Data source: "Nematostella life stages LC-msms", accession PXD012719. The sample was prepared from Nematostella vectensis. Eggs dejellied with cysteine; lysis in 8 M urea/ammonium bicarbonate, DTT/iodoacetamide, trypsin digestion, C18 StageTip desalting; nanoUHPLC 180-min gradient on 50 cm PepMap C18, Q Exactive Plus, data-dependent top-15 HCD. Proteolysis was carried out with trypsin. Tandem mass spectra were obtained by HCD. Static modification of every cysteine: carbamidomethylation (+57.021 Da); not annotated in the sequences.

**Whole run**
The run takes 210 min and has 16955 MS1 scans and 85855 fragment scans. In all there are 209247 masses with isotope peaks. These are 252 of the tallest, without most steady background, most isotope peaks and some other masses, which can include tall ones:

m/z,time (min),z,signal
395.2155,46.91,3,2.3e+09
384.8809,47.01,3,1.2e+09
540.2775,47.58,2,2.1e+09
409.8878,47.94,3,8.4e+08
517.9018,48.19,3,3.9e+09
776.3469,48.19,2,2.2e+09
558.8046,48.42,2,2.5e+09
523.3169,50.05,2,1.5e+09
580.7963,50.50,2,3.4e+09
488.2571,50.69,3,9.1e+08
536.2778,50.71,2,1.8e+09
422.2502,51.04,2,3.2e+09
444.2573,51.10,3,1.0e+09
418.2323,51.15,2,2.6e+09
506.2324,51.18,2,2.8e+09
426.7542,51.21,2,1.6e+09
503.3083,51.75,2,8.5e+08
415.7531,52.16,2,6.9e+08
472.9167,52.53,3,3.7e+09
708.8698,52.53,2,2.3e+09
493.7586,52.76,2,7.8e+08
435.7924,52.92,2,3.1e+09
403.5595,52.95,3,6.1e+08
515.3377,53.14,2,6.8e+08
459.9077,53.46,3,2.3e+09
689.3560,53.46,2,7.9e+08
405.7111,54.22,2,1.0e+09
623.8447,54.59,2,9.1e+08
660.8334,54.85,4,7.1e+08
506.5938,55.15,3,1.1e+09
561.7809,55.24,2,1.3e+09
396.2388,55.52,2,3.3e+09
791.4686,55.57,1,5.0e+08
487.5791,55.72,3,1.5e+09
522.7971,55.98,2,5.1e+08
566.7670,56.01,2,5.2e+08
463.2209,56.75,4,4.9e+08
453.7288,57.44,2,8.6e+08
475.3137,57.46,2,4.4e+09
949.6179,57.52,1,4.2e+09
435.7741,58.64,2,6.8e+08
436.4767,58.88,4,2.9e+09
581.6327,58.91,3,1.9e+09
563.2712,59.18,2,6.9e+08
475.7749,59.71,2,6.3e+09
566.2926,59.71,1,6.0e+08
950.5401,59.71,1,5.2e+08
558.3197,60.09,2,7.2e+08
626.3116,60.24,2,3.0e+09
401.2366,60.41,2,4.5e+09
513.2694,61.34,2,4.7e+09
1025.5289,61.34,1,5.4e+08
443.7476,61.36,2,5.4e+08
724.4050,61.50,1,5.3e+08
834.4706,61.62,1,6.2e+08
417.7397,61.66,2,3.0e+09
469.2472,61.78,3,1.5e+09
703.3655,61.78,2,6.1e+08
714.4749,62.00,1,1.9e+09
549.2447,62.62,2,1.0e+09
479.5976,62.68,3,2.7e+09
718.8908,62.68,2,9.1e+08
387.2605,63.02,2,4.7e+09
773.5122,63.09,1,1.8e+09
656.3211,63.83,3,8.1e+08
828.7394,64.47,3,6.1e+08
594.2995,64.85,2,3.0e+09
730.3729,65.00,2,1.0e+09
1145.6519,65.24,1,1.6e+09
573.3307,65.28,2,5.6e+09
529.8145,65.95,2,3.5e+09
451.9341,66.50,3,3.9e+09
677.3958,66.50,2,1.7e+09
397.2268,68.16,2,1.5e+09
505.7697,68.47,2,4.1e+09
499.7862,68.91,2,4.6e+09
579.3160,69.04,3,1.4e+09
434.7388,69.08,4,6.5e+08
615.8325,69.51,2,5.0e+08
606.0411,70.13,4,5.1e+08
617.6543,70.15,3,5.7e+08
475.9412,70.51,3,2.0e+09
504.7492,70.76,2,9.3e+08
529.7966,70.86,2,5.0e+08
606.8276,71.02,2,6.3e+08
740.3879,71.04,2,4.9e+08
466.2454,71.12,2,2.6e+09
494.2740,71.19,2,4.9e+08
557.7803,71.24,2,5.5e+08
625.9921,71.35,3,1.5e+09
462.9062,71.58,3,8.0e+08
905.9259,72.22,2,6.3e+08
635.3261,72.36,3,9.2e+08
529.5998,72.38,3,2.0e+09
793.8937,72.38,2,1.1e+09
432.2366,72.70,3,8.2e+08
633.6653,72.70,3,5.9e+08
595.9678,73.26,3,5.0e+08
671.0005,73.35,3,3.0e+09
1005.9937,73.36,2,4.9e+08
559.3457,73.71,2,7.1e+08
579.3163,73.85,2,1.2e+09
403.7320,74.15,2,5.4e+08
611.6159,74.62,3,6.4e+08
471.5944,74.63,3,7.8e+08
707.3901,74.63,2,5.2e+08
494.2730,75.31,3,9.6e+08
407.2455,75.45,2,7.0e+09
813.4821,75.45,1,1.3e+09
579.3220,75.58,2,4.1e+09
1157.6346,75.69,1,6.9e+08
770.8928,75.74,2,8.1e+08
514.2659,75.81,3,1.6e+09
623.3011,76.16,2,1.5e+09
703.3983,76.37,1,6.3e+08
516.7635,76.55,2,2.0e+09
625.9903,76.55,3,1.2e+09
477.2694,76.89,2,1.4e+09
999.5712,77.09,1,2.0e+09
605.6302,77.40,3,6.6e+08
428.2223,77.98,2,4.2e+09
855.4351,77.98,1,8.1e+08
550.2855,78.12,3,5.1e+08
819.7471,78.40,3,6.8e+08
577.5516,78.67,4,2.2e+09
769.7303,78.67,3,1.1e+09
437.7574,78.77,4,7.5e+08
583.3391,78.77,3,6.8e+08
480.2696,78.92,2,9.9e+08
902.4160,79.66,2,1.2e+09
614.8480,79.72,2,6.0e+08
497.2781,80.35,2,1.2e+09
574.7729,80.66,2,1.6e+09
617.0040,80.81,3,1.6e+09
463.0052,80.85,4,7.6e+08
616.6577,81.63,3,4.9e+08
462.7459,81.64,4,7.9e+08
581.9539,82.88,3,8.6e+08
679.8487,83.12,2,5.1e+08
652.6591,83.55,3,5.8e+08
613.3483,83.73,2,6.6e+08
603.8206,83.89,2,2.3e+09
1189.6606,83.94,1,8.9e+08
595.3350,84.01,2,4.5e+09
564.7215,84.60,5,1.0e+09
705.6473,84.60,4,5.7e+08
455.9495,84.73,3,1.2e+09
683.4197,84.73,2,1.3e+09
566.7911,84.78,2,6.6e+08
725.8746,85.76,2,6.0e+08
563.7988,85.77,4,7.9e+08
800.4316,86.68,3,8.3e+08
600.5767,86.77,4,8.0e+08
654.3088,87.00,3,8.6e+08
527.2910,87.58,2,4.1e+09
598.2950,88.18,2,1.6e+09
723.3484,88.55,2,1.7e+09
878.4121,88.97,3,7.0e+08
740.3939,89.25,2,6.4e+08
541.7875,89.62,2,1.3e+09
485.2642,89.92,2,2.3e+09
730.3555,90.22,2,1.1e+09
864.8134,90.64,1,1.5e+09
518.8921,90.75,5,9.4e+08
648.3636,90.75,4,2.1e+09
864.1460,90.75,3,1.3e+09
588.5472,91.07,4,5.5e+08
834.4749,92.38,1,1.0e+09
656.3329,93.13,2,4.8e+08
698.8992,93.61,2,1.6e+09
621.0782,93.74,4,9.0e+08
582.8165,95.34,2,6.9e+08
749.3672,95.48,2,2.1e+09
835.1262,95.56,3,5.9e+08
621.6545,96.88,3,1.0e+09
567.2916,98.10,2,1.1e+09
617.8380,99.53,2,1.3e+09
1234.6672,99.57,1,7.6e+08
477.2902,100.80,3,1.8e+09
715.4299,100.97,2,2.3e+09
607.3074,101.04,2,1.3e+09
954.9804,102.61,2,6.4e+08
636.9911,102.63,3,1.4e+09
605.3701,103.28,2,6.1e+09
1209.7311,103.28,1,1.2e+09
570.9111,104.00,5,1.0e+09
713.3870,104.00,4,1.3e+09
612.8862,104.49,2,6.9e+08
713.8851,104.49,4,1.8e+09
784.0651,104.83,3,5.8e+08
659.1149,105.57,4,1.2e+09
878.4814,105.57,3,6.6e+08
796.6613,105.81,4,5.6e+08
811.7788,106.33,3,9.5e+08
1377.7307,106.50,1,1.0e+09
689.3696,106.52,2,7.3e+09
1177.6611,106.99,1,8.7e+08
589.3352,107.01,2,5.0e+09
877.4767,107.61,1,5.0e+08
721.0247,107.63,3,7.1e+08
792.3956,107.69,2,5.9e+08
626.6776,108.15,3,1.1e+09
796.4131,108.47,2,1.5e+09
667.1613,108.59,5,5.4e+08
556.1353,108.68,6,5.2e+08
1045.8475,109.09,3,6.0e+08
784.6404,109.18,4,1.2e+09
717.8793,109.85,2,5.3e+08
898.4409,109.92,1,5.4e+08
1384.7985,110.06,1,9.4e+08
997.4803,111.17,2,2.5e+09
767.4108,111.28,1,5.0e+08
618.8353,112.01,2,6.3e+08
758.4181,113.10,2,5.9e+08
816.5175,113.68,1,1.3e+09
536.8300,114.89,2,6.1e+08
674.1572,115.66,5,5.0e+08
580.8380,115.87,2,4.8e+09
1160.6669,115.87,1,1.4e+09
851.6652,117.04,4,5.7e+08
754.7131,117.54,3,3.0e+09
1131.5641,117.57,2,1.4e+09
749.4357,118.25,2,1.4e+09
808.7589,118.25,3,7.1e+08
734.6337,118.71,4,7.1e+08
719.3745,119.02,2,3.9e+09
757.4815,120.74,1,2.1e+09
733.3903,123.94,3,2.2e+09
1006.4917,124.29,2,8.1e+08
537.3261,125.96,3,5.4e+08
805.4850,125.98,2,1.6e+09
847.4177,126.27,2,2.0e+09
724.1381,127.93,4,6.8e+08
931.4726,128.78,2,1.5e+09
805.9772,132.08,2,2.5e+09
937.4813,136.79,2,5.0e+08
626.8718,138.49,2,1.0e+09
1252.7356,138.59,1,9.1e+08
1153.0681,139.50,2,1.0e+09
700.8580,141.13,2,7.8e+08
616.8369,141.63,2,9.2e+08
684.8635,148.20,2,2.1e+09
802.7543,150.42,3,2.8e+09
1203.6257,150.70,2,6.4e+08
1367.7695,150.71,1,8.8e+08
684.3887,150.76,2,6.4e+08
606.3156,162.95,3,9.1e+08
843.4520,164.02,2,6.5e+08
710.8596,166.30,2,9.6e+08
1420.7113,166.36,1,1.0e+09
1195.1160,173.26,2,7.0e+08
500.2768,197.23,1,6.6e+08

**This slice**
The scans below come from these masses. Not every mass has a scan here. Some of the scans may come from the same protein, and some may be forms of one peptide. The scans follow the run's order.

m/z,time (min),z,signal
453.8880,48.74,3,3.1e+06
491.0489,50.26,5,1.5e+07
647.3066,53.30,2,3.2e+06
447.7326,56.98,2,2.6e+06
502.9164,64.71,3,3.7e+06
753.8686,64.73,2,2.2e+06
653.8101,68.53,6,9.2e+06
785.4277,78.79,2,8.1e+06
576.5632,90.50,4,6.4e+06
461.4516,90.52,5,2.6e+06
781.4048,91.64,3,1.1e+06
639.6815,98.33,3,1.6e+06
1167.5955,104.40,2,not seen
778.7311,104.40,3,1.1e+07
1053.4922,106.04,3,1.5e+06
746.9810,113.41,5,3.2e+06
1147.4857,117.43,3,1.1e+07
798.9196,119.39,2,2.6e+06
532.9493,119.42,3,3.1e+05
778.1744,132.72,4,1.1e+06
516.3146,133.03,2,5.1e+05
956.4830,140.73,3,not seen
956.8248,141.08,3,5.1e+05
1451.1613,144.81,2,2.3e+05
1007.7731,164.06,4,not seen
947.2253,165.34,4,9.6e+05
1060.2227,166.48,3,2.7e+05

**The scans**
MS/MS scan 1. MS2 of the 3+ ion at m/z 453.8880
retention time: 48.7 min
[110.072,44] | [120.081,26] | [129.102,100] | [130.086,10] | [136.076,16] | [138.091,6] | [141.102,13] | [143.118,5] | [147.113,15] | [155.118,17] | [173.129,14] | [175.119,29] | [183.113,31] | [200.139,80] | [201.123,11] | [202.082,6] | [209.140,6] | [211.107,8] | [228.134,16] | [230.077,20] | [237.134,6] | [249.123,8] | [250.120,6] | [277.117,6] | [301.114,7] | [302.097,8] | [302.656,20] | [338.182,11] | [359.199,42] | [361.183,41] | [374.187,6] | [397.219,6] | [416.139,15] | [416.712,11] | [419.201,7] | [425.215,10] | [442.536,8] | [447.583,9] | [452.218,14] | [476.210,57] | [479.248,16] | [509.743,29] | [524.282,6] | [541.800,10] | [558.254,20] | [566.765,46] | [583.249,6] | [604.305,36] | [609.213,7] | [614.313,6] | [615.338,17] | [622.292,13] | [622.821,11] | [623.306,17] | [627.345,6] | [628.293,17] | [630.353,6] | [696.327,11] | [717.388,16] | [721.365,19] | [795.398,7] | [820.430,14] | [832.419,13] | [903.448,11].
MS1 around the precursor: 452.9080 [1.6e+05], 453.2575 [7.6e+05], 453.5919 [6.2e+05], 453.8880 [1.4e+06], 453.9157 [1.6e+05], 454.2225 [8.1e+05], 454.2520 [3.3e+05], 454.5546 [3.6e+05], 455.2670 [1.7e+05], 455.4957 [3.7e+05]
Candidate sequences:
1. NLNDADIKDGER (0.99)
Protein: Coatomer subunit beta' (NEMVEDRAFT_v1g239070, A7RL77)
Identified fragments:
175.119	y_1
361.183	y_3
476.210	y_4
604.305	y_5
302.656	y_5 2+
717.388	y_6
359.199	y_6 2+
832.419	y_7
416.712	y_7 2+
903.448	y_8
509.743	y_9 2+
566.765	y_10 2+
623.306	y_11 2+
228.134	b_2
558.254	y_10-NH3 2+
211.107	b_2-NH3
200.139	a_2
202.082	int. ND-CO
230.077	int. ND
301.114	int. NDA
302.097	int. DAD
416.139	int. NDAD

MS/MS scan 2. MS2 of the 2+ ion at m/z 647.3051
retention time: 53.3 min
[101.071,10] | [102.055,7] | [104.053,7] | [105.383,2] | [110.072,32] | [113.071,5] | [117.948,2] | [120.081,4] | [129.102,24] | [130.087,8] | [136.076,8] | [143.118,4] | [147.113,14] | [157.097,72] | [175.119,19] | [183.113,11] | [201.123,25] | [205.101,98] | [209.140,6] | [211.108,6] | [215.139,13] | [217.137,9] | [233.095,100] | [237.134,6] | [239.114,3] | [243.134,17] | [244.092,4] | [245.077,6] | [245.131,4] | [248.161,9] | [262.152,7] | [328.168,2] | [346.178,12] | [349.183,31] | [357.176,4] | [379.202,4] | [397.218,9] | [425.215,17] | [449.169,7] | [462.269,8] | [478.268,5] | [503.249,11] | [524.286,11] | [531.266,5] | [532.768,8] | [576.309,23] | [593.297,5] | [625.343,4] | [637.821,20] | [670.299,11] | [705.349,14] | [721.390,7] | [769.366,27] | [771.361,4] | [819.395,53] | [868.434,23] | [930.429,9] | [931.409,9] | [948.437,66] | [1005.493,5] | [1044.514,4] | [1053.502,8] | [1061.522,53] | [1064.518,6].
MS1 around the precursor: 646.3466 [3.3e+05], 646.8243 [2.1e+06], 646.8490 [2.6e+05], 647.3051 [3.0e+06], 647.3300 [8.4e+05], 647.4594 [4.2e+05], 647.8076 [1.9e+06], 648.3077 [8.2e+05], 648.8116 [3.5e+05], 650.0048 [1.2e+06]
Candidate sequences:
1. TMIENENISSR (0.90)
Protein: CYRIA/CYRIB Rac1 binding domain-containing protein (NEMVEDRAFT_v1g237060, A7SA43)
Identified fragments:
175.119	y_1
262.152	y_2
349.183	y_3
462.269	y_4
576.309	y_5
705.349	y_6
819.395	y_7
948.437	y_8
1061.522	y_9
531.266	y_9 2+
233.095	b_2
346.178	b_3
930.429	y_8-H2O
931.409	y_8-NH3
328.168	b_3-H2O
205.101	a_2
183.113	int. IS-H2O
201.123	int. IS
215.139	int. IE-CO
217.137	int. MI-CO
243.134	int. IE
244.092	int. EN
245.131	int. MI
357.176	int. IEN
102.055	immonium E
104.053	immonium M

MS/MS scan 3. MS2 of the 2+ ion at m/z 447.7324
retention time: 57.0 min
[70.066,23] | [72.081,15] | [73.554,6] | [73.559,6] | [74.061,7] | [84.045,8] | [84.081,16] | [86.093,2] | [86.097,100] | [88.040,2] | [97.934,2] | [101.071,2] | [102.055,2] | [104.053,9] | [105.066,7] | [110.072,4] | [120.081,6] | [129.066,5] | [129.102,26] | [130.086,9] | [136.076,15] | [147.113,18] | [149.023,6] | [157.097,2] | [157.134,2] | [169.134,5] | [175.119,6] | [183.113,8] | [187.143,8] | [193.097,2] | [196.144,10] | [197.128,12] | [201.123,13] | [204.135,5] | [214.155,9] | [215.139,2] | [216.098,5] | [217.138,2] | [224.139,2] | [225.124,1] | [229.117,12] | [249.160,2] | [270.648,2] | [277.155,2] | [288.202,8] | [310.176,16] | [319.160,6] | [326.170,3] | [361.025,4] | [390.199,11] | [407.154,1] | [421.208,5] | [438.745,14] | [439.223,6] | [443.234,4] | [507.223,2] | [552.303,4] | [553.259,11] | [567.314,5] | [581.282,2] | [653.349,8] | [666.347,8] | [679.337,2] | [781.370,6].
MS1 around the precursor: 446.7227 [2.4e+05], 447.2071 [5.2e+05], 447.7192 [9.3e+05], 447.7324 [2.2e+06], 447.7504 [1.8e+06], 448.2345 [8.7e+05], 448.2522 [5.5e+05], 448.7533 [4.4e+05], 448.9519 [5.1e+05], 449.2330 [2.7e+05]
Candidate sequences:
1. LDIYAGDK (0.99)
Protein: Actin-related protein 2/3 complex subunit (NEMVEDRAFT_v1g236117, A7SZA7)
Identified fragments:
147.113	y_1
319.160	y_3
390.199	y_4
553.259	y_5
666.347	y_6
781.370	y_7
229.117	b_2
129.102	y_1-H2O
130.086	y_1-NH3
201.123	a_2
101.071	int. AG-CO
129.066	int. AG
249.160	int. IY-CO
277.155	int. IY
407.154	int. YAGD
84.081	immonium K-NH3
86.097	immonium L/I
88.040	immonium D
136.076	immonium Y

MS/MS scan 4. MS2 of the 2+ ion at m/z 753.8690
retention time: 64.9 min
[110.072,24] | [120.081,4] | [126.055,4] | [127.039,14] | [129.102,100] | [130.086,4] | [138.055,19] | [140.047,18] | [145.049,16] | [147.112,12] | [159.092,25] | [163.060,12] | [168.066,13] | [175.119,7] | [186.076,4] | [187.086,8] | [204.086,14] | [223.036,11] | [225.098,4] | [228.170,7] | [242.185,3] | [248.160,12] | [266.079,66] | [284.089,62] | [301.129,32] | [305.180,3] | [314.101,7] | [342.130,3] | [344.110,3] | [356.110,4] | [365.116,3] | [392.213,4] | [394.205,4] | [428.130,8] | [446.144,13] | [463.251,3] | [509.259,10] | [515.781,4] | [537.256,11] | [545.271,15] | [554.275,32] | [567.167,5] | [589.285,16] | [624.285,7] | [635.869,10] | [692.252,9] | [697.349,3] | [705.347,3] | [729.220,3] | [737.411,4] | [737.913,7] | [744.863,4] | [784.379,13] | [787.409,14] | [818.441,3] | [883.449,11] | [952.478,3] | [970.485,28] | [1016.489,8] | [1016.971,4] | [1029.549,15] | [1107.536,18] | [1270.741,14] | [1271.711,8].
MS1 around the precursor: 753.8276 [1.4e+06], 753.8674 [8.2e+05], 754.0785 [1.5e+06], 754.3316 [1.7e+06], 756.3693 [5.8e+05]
Candidate sequences:
1. GGWVHSVSFSASGTK (0.99)
Protein: Actin-related protein 2/3 complex subunit (NEMVEDRAFT_v1g236117, A7SZA7)
Identified fragments:
147.112	y_1
248.160	y_2
305.180	y_3
392.213	y_4
463.251	y_5
697.349	y_7
784.379	y_8
883.449	y_9
970.485	y_10
1107.536	y_11
554.275	y_11 2+
301.129	b_3
537.256	b_5
624.285	b_6
129.102	y_1-H2O
130.086	y_1-NH3
952.478	y_10-H2O
545.271	y_11-H2O 2+
705.347	b_7-H2O
509.259	a_5
744.863	prec-H2O 2+
110.072	immonium H
120.081	immonium F
159.092	immonium W

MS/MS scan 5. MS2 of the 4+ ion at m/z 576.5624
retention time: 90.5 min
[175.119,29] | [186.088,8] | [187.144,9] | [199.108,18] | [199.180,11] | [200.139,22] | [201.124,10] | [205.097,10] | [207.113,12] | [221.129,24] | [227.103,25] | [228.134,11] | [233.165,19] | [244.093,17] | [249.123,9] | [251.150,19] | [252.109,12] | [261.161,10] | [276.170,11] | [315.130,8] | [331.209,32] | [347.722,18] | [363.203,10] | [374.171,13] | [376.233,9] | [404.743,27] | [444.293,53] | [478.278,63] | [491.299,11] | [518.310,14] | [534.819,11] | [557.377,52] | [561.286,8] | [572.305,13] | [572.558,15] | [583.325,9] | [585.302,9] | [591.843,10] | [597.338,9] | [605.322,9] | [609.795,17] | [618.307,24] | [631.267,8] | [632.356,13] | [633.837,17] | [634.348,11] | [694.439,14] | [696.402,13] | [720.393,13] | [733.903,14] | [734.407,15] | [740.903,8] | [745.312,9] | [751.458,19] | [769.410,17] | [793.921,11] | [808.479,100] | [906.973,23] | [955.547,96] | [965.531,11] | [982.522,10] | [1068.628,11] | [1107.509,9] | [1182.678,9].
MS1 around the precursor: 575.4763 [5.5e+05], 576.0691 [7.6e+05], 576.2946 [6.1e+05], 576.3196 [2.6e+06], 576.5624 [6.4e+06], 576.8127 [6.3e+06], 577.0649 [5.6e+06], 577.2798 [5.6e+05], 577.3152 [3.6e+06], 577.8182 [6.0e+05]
Candidate sequences:
1. KSFKPEFGAENIFGGHLLGVR (0.99)
Protein: Coatomer subunit beta' (NEMVEDRAFT_v1g239070, A7RL77)
Identified fragments:
175.119	y_1
331.209	y_3
444.293	y_4
557.377	y_5
694.439	y_6
347.722	y_6 2+
751.458	y_7
376.233	y_7 2+
808.479	y_8
404.743	y_8 2+
955.547	y_9
478.278	y_9 2+
1068.628	y_10
534.819	y_10 2+
1182.678	y_11
591.843	y_11 2+
720.393	y_14 2+
793.921	y_15 2+
906.973	y_17 2+
363.203	b_3
491.299	b_4
561.286	b_10 2+
618.307	b_11 2+
583.325	y_11-NH3 2+
199.108	b_2-NH3
609.795	b_11-NH3 2+
572.305	prec-NH3 4+
200.139	int. NI-CO
205.097	int. FG
227.103	int. PE
228.134	int. NI
233.165	int. IF-CO
244.093	int. EN
251.150	int. HL
252.109	int. GGH
261.161	int. IF
276.170	int. FK
315.130	int. AEN
374.171	int. PEF
572.558	prec-NH3 4+ isotope

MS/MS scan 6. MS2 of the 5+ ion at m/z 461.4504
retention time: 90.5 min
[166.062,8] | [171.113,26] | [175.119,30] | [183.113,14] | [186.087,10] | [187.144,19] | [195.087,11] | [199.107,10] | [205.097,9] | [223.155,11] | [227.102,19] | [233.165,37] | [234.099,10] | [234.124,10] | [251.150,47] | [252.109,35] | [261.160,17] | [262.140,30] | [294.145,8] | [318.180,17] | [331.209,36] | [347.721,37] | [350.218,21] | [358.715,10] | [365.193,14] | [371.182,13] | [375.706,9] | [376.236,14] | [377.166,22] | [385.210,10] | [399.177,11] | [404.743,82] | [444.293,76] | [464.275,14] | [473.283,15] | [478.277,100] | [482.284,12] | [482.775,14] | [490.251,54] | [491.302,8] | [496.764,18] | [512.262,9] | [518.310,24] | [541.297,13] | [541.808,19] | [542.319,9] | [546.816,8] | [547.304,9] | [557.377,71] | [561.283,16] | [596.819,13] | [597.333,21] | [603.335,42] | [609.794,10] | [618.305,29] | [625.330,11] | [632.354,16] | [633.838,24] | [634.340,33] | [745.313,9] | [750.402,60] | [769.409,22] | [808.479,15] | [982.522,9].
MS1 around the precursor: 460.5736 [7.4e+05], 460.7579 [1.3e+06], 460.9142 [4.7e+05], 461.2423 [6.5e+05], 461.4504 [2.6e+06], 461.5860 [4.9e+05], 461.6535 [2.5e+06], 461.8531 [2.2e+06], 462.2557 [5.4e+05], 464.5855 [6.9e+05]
Same neutral mass as scan 5, in a different charge state and at about the same time. Recurring here: that scan's y_3, y_4, y_5, y_6 2+, y_7 2+, y_8, y_8 2+ and y_9 2+.
Candidate sequences:
1. KSFKPEFGAENIFGGHLLGVR (0.99)
Protein: Coatomer subunit beta' (NEMVEDRAFT_v1g239070, A7RL77)
Identified fragments:
175.119	y_1
331.209	y_3
444.293	y_4
557.377	y_5
347.721	y_6 2+
376.236	y_7 2+
808.479	y_8
404.743	y_8 2+
478.277	y_9 2+
491.302	b_4
496.764	b_9 2+
561.283	b_10 2+
618.305	b_11 2+
199.107	b_2-NH3
473.283	b_4-H2O
609.794	b_11-NH3 2+
252.109	int. GGH
365.193	int. GGHL
399.177	int. FGGH
Probably mixed in: GLFIIDDK (2+, m/z 460.76): b_2 171.113, y_2 262.140, b_3 318.180, y_3 377.166, y_4 490.251, y_5 603.335, y_6 750.402

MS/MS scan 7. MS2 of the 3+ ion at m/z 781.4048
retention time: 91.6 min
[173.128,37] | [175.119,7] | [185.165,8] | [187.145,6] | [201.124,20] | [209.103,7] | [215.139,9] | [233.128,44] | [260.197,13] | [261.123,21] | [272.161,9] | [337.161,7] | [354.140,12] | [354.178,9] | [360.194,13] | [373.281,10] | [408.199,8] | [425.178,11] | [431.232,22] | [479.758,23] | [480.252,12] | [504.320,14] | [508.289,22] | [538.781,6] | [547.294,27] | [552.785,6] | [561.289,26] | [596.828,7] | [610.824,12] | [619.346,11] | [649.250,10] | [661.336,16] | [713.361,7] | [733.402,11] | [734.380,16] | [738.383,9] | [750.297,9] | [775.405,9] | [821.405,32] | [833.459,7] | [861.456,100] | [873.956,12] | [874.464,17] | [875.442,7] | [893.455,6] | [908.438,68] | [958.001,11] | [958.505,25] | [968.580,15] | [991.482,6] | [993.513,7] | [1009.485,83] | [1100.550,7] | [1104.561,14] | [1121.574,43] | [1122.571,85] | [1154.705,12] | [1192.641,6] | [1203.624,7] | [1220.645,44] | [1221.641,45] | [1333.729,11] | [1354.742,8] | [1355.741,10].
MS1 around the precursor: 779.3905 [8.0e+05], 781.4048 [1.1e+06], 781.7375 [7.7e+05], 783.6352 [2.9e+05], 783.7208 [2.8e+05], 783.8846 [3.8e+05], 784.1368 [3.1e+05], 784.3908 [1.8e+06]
Candidate sequences:
1. SIAVHPQQPYVLTSSDDMLIK (0.99)
Protein: Coatomer subunit beta' (NEMVEDRAFT_v1g239070, A7RL77)
Identified fragments:
260.197	y_2
373.281	y_3
187.145	y_3 2+
504.320	y_4
619.346	y_5
734.380	y_6
821.405	y_7
908.438	y_8
1009.485	y_9
1122.571	y_10
1221.641	y_11
201.124	b_2
272.161	b_3
508.289	b_5
733.402	b_7
861.456	b_8
431.232	b_8 2+
958.505	b_9
479.758	b_9 2+
1121.574	b_10
561.289	b_10 2+
1220.645	b_11
610.824	b_11 2+
1333.729	b_12
991.482	y_9-H2O
1104.561	b_10-NH3
552.785	b_10-NH3 2+
1203.624	b_11-NH3
173.128	a_2
833.459	a_8
1192.641	a_11
775.405	prec-H2O 3+
215.139	int. LT
233.128	int. PY-CO
261.123	int. PY
354.178	int. PQQ
360.194	int. PYV
713.361	int. PQQPYV

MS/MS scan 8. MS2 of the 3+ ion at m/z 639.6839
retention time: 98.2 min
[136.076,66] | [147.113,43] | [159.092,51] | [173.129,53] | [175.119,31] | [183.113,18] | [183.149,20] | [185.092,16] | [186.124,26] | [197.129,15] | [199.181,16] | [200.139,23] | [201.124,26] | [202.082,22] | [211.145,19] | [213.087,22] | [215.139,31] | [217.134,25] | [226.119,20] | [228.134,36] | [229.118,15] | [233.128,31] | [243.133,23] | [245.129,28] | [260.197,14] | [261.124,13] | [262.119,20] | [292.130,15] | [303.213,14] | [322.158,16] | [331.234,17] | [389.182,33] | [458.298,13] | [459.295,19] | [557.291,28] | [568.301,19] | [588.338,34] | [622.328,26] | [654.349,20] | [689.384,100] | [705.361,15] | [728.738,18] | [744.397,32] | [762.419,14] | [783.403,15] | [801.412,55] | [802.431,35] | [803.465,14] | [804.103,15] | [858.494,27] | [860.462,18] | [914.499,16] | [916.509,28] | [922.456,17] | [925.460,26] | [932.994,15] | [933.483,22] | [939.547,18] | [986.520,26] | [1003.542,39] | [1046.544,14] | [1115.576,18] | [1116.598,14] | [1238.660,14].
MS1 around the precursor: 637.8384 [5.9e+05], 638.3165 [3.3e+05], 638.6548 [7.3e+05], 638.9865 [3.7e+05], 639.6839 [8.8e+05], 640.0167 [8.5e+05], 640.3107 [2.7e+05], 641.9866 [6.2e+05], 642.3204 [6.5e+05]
Candidate sequences:
1. GKIEEPFLSNLTEQALK (0.99)
Protein: LanC-like protein 2 (NEMVEDRAFT_v1g184757, A7S296)
Identified fragments:
147.113	y_1
260.197	y_2
331.234	y_3
459.295	y_4
588.338	y_5
689.384	y_6
916.509	y_8
1003.542	y_9
186.124	b_2
557.291	b_5
654.349	b_6
801.412	b_7
914.499	b_8
1115.576	b_10
986.520	y_9-NH3
783.403	b_7-H2O

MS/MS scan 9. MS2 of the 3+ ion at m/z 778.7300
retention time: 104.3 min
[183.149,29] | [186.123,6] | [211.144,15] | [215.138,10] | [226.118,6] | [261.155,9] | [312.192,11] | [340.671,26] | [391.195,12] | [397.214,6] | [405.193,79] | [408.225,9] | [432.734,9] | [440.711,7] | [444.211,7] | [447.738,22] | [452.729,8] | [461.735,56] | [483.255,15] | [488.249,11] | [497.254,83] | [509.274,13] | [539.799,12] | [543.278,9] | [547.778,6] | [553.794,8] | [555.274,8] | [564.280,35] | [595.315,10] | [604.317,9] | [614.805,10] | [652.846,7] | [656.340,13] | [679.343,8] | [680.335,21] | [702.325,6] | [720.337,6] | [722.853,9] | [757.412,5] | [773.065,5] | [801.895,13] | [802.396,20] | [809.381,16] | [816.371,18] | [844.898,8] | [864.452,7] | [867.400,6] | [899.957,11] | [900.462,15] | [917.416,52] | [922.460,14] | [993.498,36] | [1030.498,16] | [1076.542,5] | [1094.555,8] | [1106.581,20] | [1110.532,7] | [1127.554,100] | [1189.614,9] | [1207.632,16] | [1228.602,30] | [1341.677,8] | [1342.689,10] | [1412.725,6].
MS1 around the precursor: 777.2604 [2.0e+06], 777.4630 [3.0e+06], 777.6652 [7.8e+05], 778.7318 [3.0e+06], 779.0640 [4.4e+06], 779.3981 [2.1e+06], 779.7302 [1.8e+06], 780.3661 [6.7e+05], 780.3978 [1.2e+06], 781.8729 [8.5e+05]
Candidate sequences:
1. [+42.0106]-SGKEVHELAITPITCFTFNK (0.99)
Protein: Actin-related protein 2/3 complex subunit (NEMVEDRAFT_v1g236117, A7SZA7)
Identified fragments:
261.155	y_2
408.225	y_3
509.274	y_4
656.340	y_5
816.371	y_6
917.416	y_7
1030.498	y_8
1127.554	y_9
564.280	y_9 2+
1228.602	y_10
614.805	y_10 2+
1341.677	y_11
1412.725	y_12
444.211	b_4
543.278	b_5
680.335	b_6
340.671	b_6 2+
809.381	b_7
405.193	b_7 2+
922.460	b_8
461.735	b_8 2+
993.498	b_9
497.254	b_9 2+
1106.581	b_10
553.794	b_10 2+
1207.632	b_11
604.317	b_11 2+
652.846	b_12 2+
391.195	y_3-NH3
1110.532	y_9-NH3
555.274	y_9-H2O 2+
452.729	b_8-H2O 2+
488.249	b_9-H2O 2+
1189.614	b_11-H2O
595.315	b_11-H2O 2+
183.149	int. PI-CO
186.123	int. GK
211.144	int. PI
215.138	int. IT
312.192	int. ITP
720.337	int. PITCFT
1342.689	y_11 isotope

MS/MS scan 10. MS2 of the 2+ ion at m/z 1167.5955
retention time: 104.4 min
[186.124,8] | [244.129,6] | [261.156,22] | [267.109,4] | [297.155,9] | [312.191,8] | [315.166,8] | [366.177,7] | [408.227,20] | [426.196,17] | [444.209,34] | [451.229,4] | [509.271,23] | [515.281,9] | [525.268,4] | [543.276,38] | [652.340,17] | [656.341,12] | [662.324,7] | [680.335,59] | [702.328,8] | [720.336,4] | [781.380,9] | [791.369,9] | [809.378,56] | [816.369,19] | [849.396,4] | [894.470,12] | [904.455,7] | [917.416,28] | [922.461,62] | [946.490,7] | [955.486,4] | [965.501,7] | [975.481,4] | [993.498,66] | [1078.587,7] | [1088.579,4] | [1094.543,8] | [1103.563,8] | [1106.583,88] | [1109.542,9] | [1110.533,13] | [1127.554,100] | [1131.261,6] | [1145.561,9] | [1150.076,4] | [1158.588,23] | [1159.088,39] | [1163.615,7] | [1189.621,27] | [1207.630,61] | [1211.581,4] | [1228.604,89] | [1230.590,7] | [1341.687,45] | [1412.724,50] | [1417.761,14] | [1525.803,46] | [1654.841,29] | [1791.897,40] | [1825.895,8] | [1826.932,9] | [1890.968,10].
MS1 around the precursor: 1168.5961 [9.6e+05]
The same neutral mass as scan 9, in a different charge state and at about the same time. Shared peaks include that scan's y_4, y_5, y_6, y_7, y_9, y_10, y_11 and y_12.
Candidate sequences:
1. [+42.0106]-SGKEVHELAITPITCFTFNK (0.99)
Protein: Actin-related protein 2/3 complex subunit (NEMVEDRAFT_v1g236117, A7SZA7)
Identified fragments:
261.156	y_2
408.227	y_3
509.271	y_4
656.341	y_5
816.369	y_6
917.416	y_7
1127.554	y_9
1228.604	y_10
1341.687	y_11
1412.724	y_12
1525.803	y_13
1654.841	y_14
1791.897	y_15
1890.968	y_16
315.166	b_3
444.209	b_4
543.276	b_5
680.335	b_6
809.378	b_7
922.461	b_8
993.498	b_9
1106.583	b_10
1207.630	b_11
1417.761	b_13
1094.543	b_19 2+
244.129	y_2-NH3
1109.542	y_9-H2O
1110.533	y_9-NH3
1211.581	y_10-NH3
297.155	b_3-H2O
426.196	b_4-H2O
525.268	b_5-H2O
662.324	b_6-H2O
791.369	b_7-H2O
904.455	b_8-H2O
975.481	b_9-H2O
1088.579	b_10-H2O
1189.621	b_11-H2O
515.281	a_5
652.340	a_6
781.380	a_7
894.470	a_8
965.501	a_9
1078.587	a_10
1158.588	prec-H2O 2+
1159.088	prec-NH3 2+
186.124	int. GK
267.109	int. HE
312.191	int. ITP
366.177	int. EVH
451.229	int. HELA
720.336	int. PITCFT

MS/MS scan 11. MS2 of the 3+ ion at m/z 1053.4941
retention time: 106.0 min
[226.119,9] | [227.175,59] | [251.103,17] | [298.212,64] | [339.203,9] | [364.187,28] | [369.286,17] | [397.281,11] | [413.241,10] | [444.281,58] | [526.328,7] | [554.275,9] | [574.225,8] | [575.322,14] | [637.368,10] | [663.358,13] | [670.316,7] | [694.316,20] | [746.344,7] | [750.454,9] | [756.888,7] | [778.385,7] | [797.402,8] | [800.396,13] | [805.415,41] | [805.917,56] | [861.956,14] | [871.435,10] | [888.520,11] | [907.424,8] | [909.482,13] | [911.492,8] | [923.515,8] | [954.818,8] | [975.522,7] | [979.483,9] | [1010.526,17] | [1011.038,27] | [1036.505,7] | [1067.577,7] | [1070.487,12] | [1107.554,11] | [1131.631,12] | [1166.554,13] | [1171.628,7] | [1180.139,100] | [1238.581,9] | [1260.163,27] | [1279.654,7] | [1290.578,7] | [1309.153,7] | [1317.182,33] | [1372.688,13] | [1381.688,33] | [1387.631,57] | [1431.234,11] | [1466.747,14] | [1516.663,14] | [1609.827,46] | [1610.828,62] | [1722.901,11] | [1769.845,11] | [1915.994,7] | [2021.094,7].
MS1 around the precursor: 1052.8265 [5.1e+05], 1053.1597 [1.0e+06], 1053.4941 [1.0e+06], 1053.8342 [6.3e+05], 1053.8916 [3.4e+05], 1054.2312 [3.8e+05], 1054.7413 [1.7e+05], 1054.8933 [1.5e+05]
Candidate sequences:
1. ARPDEAPLEAGMTTSIEPGYYEDGNFGIR as its M+2 isotope (0.90)
Protein: Xaa-Pro aminopeptidase 1 (NEMVEDRAFT_v1g173120, A7SQ75)
Identified fragments:
663.358	y_6
778.385	y_7
907.424	y_8
1070.487	y_9
1290.578	y_11
1387.631	y_12
694.316	y_12 2+
1516.663	y_13
979.483	b_9
1107.554	b_11
554.275	b_11 2+
1238.581	b_12
670.316	b_13 2+
1769.845	b_17

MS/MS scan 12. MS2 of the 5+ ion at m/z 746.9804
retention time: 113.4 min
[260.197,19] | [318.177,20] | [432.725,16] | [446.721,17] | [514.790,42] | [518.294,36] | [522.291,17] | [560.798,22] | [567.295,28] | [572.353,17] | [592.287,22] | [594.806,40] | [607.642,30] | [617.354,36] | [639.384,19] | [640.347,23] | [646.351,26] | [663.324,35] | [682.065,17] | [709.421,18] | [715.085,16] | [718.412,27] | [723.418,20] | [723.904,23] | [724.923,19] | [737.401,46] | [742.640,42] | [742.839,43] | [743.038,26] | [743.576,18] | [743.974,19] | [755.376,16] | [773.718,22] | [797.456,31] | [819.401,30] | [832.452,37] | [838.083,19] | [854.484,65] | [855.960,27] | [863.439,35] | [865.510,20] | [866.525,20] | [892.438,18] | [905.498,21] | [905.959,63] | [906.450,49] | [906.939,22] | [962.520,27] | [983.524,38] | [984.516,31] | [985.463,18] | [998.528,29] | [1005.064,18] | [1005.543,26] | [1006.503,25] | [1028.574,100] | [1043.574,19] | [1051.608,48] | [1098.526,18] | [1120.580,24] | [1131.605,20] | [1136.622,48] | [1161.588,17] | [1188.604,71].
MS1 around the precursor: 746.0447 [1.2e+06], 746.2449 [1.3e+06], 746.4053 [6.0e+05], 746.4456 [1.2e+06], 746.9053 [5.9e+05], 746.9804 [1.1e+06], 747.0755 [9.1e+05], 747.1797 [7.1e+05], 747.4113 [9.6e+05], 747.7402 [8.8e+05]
Candidate sequences:
1. KALWDVGLDYLHGTGHGVGCFLNVHEGPQGINLR as its M+1 isotope (0.85)
Protein: Xaa-Pro aminopeptidase 1 (NEMVEDRAFT_v1g173120, A7SQ75)
Identified fragments:
572.353	y_5
797.456	y_7
854.484	y_8
983.524	y_9
1120.580	y_10
560.798	y_10 2+
723.904	y_13 2+
905.959	y_16 2+
773.718	y_22 3+
819.401	y_23 3+
1006.503	y_28 3+
998.528	b_9
1161.588	b_10
607.642	b_17 3+
865.510	b_8-H2O

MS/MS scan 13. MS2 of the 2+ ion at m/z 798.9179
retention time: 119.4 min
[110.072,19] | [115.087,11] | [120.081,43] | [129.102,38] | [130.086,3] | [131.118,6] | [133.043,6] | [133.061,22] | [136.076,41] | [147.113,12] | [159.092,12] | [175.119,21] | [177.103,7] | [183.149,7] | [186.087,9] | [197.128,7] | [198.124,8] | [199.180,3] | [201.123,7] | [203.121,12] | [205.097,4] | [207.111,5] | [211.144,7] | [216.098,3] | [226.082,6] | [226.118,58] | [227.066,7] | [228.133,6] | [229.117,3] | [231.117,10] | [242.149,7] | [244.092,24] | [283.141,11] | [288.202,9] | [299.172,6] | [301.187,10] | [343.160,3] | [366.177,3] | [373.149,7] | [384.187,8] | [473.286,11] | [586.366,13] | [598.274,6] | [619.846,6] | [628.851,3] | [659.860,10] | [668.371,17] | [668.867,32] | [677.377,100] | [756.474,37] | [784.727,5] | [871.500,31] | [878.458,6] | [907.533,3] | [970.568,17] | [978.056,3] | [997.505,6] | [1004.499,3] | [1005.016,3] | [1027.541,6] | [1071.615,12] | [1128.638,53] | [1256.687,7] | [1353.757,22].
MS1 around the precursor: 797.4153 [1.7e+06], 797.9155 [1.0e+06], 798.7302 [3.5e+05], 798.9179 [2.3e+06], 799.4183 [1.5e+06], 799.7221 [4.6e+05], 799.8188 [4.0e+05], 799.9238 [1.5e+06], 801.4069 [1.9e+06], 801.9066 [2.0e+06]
Candidate sequences:
1. DQPQGTVDGLLNALR (0.99)
Protein: CYRIA/CYRIB Rac1 binding domain-containing protein (NEMVEDRAFT_v1g237060, A7SA43)
Identified fragments:
175.119	y_1
288.202	y_2
473.286	y_4
586.366	y_5
756.474	y_7
871.500	y_8
970.568	y_9
1071.615	y_10
1128.638	y_11
1256.687	y_12
628.851	y_12 2+
1353.757	y_13
677.377	y_13 2+
244.092	b_2
619.846	y_12-H2O 2+
668.371	y_13-H2O 2+
668.867	y_13-NH3 2+
226.082	b_2-H2O
227.066	b_2-NH3
216.098	a_2
186.087	int. QG
198.124	int. QP-CO
201.123	int. TV
226.118	int. QP
228.133	int. LN
283.141	int. PQG
299.172	int. LNA
384.187	int. PQGT

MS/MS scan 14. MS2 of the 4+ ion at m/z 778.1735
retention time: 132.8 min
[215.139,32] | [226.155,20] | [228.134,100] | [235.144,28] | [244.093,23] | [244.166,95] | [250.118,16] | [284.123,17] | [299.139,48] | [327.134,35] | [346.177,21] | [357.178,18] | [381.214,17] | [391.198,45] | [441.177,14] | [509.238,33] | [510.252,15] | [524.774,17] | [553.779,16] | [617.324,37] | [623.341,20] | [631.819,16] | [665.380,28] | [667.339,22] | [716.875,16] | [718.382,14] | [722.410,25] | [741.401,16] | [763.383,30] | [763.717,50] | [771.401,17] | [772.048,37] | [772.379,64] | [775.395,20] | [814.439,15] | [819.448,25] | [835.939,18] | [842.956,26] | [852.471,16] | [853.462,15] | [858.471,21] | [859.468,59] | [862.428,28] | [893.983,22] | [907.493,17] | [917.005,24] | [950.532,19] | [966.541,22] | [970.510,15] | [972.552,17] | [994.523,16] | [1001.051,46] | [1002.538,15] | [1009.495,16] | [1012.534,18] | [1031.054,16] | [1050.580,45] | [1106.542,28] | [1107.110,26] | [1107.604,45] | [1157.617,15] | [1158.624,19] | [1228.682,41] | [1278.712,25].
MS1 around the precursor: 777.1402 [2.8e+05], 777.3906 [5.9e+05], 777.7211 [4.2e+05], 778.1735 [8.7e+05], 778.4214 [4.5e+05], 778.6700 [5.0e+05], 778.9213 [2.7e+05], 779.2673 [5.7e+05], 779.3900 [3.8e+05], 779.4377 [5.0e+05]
Candidate sequences:
1. LNYYVGGEIVTIAHLDRPMYLLGYIPK as its M+1 isotope (0.90)
Protein: Coatomer subunit beta' (NEMVEDRAFT_v1g239070, A7RL77)
Identified fragments:
244.166	y_2
858.471	y_14 2+
893.983	y_15 2+
950.532	y_16 2+
1001.051	y_17 2+
1050.580	y_18 2+
1107.110	y_19 2+
1228.682	y_22 2+
819.448	y_22 3+
852.471	y_23 3+
228.134	b_2
391.198	b_3
1009.495	b_9
226.155	y_2-H2O
244.093	int. GGE
357.178	int. GGEI
441.177	int. NYY
1107.604	y_19 2+ isotope

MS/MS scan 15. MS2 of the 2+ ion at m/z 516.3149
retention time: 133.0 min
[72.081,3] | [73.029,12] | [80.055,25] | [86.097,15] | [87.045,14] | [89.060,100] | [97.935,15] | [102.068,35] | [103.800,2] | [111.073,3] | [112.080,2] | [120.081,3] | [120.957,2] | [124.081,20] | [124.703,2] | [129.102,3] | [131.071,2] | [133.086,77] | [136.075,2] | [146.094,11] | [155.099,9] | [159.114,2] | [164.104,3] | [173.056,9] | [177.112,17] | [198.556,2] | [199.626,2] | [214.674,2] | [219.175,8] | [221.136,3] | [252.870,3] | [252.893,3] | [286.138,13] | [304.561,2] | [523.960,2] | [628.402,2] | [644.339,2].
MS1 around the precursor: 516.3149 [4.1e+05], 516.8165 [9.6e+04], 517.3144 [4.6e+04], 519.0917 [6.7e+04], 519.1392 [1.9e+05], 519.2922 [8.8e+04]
Candidate sequences: none found

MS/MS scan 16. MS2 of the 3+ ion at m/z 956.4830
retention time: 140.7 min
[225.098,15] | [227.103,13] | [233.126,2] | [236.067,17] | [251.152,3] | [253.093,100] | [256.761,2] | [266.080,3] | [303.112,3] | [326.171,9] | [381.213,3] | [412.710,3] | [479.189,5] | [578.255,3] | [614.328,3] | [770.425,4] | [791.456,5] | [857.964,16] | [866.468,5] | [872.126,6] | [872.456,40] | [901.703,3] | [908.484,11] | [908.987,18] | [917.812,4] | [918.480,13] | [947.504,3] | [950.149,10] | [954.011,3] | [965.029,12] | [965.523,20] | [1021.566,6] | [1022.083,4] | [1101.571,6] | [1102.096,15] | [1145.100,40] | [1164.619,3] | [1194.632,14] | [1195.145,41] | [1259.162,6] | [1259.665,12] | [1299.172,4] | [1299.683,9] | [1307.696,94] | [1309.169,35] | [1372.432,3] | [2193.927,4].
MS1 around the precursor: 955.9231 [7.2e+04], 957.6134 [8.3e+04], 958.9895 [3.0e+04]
Candidate sequences:
1. DHPEVSCLLTGFLGSILQERPENVR as its M+1 isotope (0.90)
Protein: RIIa domain-containing protein 1 (NEMVEDRAFT_v1g201387, A7RSB0)
Identified fragments:
614.328	y_5
770.425	y_6
857.964	y_15 2+
908.484	y_16 2+
965.029	y_17 2+
1021.566	y_18 2+
1101.571	y_19 2+
1145.100	y_20 2+
1194.632	y_21 2+
1259.162	y_22 2+
1307.696	y_23 2+
872.126	y_23 3+
917.812	y_24 3+
253.093	b_2
479.189	b_4
578.255	b_5
1299.172	y_23-NH3 2+
225.098	a_2
950.149	prec-H2O 3+
227.103	int. PE
326.171	int. PEV
872.456	y_23 3+ isotope
908.987	y_16 2+ isotope
965.523	y_17 2+ isotope
1259.665	y_22 2+ isotope
1299.683	y_23-NH3 2+ isotope

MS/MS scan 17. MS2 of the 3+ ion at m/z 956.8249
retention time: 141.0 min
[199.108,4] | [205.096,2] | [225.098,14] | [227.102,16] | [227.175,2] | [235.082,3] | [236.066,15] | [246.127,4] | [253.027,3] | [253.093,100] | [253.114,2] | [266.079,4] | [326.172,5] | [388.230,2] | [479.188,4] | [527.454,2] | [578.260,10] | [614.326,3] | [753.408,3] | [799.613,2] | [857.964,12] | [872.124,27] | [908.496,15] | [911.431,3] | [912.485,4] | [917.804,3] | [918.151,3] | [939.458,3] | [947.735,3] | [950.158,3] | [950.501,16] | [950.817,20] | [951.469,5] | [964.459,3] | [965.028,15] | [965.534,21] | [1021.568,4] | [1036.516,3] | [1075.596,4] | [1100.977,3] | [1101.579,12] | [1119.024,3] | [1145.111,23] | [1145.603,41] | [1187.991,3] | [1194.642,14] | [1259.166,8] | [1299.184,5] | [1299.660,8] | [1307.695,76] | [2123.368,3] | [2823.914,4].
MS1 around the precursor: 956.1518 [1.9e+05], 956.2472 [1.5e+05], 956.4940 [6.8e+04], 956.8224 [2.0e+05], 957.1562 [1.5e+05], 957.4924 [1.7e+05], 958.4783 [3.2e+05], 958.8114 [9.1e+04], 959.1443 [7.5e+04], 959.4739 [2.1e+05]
Candidate sequences:
1. DHPEVSCLLTGFLGSILQERPENVR as its M+2 isotope (0.90)
Protein: RIIa domain-containing protein 1 (NEMVEDRAFT_v1g201387, A7RSB0)
Identified fragments:
388.230	y_3
614.326	y_5
857.964	y_15 2+
908.496	y_16 2+
965.028	y_17 2+
1021.568	y_18 2+
1101.579	y_19 2+
1145.111	y_20 2+
1194.642	y_21 2+
1259.166	y_22 2+
1307.695	y_23 2+
872.124	y_23 3+
253.093	b_2
479.188	b_4
578.260	b_5
753.408	y_6-NH3
1299.184	y_23-NH3 2+
235.082	b_2-H2O
225.098	a_2
950.158	prec-H2O 3+
199.108	int. PE-CO
205.096	int. GF
227.102	int. PE
227.175	int. LL
326.172	int. PEV
965.534	y_17 2+ isotope
1145.603	y_20 2+ isotope

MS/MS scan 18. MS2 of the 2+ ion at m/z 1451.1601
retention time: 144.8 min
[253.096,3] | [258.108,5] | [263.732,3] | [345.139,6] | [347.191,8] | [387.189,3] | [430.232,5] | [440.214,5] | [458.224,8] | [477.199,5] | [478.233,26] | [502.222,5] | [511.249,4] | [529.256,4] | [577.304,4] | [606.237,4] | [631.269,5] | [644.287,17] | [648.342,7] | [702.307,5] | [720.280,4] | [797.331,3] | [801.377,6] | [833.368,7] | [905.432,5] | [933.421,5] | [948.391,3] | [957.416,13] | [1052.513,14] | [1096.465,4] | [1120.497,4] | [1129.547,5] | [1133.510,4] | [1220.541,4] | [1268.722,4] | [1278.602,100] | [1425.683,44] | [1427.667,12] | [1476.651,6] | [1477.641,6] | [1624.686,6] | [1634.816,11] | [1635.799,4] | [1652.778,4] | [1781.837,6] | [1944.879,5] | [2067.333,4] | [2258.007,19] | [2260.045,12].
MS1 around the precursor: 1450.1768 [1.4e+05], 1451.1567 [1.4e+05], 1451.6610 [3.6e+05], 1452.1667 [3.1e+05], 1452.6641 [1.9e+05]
Candidate sequences:
1. AADSLADPSEYENLFPEFQEAVMAEK (0.99)
Protein: Coatomer subunit beta' (NEMVEDRAFT_v1g239070, A7RL77)
Identified fragments:
347.191	y_3
478.233	y_4
577.304	y_5
648.342	y_6
905.432	y_8
1052.513	y_9
1278.602	y_11
1425.683	y_12
1652.778	y_14
1781.837	y_15
1944.879	y_16
2258.007	y_19
258.108	b_3
345.139	b_4
458.224	b_5
529.256	b_6
644.287	b_7
957.416	b_10
1120.497	b_11
1476.651	b_14
1634.816	y_14-H2O
1635.799	y_14-NH3
440.214	b_5-H2O
511.249	b_6-H2O
430.232	a_5
387.189	int. ADSL
477.199	int. PSEY
606.237	int. PSEYE
631.269	int. PEFQE
702.307	int. PEFQEA
720.280	int. PSEYEN
1477.641	b_14 isotope

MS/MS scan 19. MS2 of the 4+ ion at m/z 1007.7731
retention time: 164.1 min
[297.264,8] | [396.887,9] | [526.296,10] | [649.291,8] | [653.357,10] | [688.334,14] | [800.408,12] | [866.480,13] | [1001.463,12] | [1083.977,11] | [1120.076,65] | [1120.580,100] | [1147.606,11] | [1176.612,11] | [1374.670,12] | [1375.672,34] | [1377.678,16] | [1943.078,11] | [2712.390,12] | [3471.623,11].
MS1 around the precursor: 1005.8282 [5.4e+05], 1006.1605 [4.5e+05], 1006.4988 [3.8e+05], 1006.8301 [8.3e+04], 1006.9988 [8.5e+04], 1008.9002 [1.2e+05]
Candidate sequences:
1. LKTFYEYATELESVLPQLLHALCAGPDTPIEHLEK as its M+2 isotope (0.60)
Protein: CYRIA/CYRIB Rac1 binding domain-containing protein (NEMVEDRAFT_v1g237060, A7SA43), if the peptide is right
Identified fragments:
526.296	y_4
1120.076	y_20 2+
1176.612	y_21 2+
653.357	b_5
1120.580	y_20 2+ isotope

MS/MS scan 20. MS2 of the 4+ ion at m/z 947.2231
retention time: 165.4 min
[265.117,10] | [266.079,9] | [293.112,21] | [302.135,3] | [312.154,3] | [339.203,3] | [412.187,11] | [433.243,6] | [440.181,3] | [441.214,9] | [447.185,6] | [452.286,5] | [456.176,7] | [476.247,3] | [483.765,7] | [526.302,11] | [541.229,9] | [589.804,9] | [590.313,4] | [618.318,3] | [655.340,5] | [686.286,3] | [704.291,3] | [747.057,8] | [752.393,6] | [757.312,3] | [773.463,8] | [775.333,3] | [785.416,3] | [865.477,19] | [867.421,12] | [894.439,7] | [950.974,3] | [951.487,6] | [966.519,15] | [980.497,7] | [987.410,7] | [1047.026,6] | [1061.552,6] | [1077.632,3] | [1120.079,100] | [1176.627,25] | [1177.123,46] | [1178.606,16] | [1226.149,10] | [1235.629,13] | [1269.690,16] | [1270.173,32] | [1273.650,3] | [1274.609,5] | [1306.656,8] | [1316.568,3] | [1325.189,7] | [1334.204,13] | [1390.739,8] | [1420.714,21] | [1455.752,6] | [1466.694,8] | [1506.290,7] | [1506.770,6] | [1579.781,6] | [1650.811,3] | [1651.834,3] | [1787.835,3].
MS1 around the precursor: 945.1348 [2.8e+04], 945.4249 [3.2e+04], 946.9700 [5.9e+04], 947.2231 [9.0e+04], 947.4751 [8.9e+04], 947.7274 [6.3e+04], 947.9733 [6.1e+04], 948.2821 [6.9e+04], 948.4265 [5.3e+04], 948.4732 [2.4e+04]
Candidate sequences:
1. TFYEYATELESVLPQLLHALCAGPDTPIEHLEK as its M+1 isotope (0.99)
Protein: CYRIA/CYRIB Rac1 binding domain-containing protein (NEMVEDRAFT_v1g237060, A7SA43)
Identified fragments:
526.302	y_4
655.340	y_5
865.477	y_7
433.243	y_7 2+
966.519	y_8
483.765	y_8 2+
1178.606	y_10
589.804	y_10 2+
1235.629	y_11
618.318	y_11 2+
1306.656	y_12
1466.694	y_13
1579.781	y_14
1650.811	y_15
894.439	y_16 2+
950.974	y_17 2+
1120.079	y_20 2+
747.057	y_20 3+
1176.627	y_21 2+
1226.149	y_22 2+
1269.690	y_23 2+
1334.204	y_24 2+
1390.739	y_25 2+
412.187	b_3
541.229	b_4
704.291	b_5
775.333	b_6
1325.189	y_24-H2O 2+
686.286	b_5-H2O
757.312	b_6-H2O
987.410	b_8-H2O
1316.568	b_11-H2O
265.117	int. YE-CO
293.112	int. YE
302.135	int. ATE
339.203	int. LPQ
440.181	int. FYE
452.286	int. LPQL
456.176	int. YEY
1177.123	y_21 2+ isotope

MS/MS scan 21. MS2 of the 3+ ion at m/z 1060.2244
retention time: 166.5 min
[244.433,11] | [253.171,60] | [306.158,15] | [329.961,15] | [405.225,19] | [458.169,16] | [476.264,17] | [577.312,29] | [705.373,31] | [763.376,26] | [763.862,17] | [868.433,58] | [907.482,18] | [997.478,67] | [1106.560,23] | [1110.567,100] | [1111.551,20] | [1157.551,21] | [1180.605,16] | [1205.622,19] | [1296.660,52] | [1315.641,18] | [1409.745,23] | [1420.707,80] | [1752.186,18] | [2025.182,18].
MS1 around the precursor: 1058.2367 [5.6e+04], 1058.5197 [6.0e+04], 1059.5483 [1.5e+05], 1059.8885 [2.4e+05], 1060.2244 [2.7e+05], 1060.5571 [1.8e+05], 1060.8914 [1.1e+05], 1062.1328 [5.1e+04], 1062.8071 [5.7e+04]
Candidate sequences:
1. LYLADKDMGVVSYSLLLSVLEYQTAVMR as its M+1 isotope (0.90)
Protein: Coatomer subunit beta' (NEMVEDRAFT_v1g239070, A7RL77)
Identified fragments:
306.158	y_2
405.225	y_3
476.264	y_4
577.312	y_5
705.373	y_6
868.433	y_7
997.478	y_8
1110.567	y_9
1296.660	y_11
1409.745	y_12
1106.560	b_10
1205.622	b_11

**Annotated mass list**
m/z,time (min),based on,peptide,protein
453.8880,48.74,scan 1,NLNDADIKDGER,Coatomer subunit beta' (A7RL77)
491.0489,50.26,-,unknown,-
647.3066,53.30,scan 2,TMIENENISSR,CYRIA/CYRIB Rac1 binding domain-containing protein (A7SA43)
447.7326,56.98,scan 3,LDIYAGDK,Actin-related protein 2/3 complex subunit (A7SZA7)
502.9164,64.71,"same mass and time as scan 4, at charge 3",GGWVHSVSFSASGTK,Actin-related protein 2/3 complex subunit (A7SZA7)
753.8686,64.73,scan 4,GGWVHSVSFSASGTK,Actin-related protein 2/3 complex subunit (A7SZA7)
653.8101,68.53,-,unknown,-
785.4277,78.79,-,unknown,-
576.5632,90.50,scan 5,KSFKPEFGAENIFGGHLLGVR,Coatomer subunit beta' (A7RL77)
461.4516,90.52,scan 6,KSFKPEFGAENIFGGHLLGVR,Coatomer subunit beta' (A7RL77)
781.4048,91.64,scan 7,SIAVHPQQPYVLTSSDDMLIK,Coatomer subunit beta' (A7RL77)
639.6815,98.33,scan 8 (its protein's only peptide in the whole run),GKIEEPFLSNLTEQALK,LanC-like protein 2 (A7S296) (rests on one peptide)
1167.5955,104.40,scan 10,[+42.0106]-SGKEVHELAITPITCFTFNK,Actin-related protein 2/3 complex subunit (A7SZA7)
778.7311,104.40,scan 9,[+42.0106]-SGKEVHELAITPITCFTFNK,Actin-related protein 2/3 complex subunit (A7SZA7)
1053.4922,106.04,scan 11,ARPDEAPLEAGMTTSIEPGYYEDGNFGIR as its M+2 isotope,Xaa-Pro aminopeptidase 1 (A7SQ75)
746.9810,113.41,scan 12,KALWDVGLDYLHGTGHGVGCFLNVHEGPQGINLR as its M+1 isotope,Xaa-Pro aminopeptidase 1 (A7SQ75)
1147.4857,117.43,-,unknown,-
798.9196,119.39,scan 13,DQPQGTVDGLLNALR,CYRIA/CYRIB Rac1 binding domain-containing protein (A7SA43)
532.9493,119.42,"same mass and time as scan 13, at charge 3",DQPQGTVDGLLNALR,CYRIA/CYRIB Rac1 binding domain-containing protein (A7SA43)
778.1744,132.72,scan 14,LNYYVGGEIVTIAHLDRPMYLLGYIPK as its M+1 isotope,Coatomer subunit beta' (A7RL77)
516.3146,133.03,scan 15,unknown,-
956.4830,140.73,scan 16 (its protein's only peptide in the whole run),DHPEVSCLLTGFLGSILQERPENVR as its M+1 isotope,RIIa domain-containing protein 1 (A7RSB0) (rests on one peptide)
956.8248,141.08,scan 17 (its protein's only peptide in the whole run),DHPEVSCLLTGFLGSILQERPENVR as its M+2 isotope,RIIa domain-containing protein 1 (A7RSB0) (rests on one peptide)
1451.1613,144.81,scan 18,AADSLADPSEYENLFPEFQEAVMAEK,Coatomer subunit beta' (A7RL77)
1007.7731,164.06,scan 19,LKTFYEYATELESVLPQLLHALCAGPDTPIEHLEK as its M+2 isotope (uncertain),"CYRIA/CYRIB Rac1 binding domain-containing protein (A7SA43), if the peptide is right"
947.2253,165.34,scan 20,TFYEYATELESVLPQLLHALCAGPDTPIEHLEK as its M+1 isotope,CYRIA/CYRIB Rac1 binding domain-containing protein (A7SA43)
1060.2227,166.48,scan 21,LYLADKDMGVVSYSLLLSVLEYQTAVMR as its M+1 isotope,Coatomer subunit beta' (A7RL77)

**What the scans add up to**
- Scans 1, 5, 6, 7, 14, 18 and 21: 6 peptides of Coatomer subunit beta' (NEMVEDRAFT_v1g239070, A7RL77). These scans cover residues 104-124, 329-340, 421-441, 542-568, 572-599 and 783-808 of its 966 residues.
- Scans 2, 13 and 20: 3 peptides of CYRIA/CYRIB Rac1 binding domain-containing protein (NEMVEDRAFT_v1g237060, A7SA43). These scans cover residues 93-125, 233-243 and 291-305 of its 325 residues. Scan 19 may belong here too.
- Scans 3, 4, 9 and 10: 3 peptides of Actin-related protein 2/3 complex subunit (NEMVEDRAFT_v1g236117, A7SZA7). These scans cover residues 2-21, 207-221 and 335-342 of its 375 residues.
- Scans 11 and 12: 2 peptides of Xaa-Pro aminopeptidase 1 (NEMVEDRAFT_v1g173120, A7SQ75). These scans cover residues 500-562 of its 656 residues.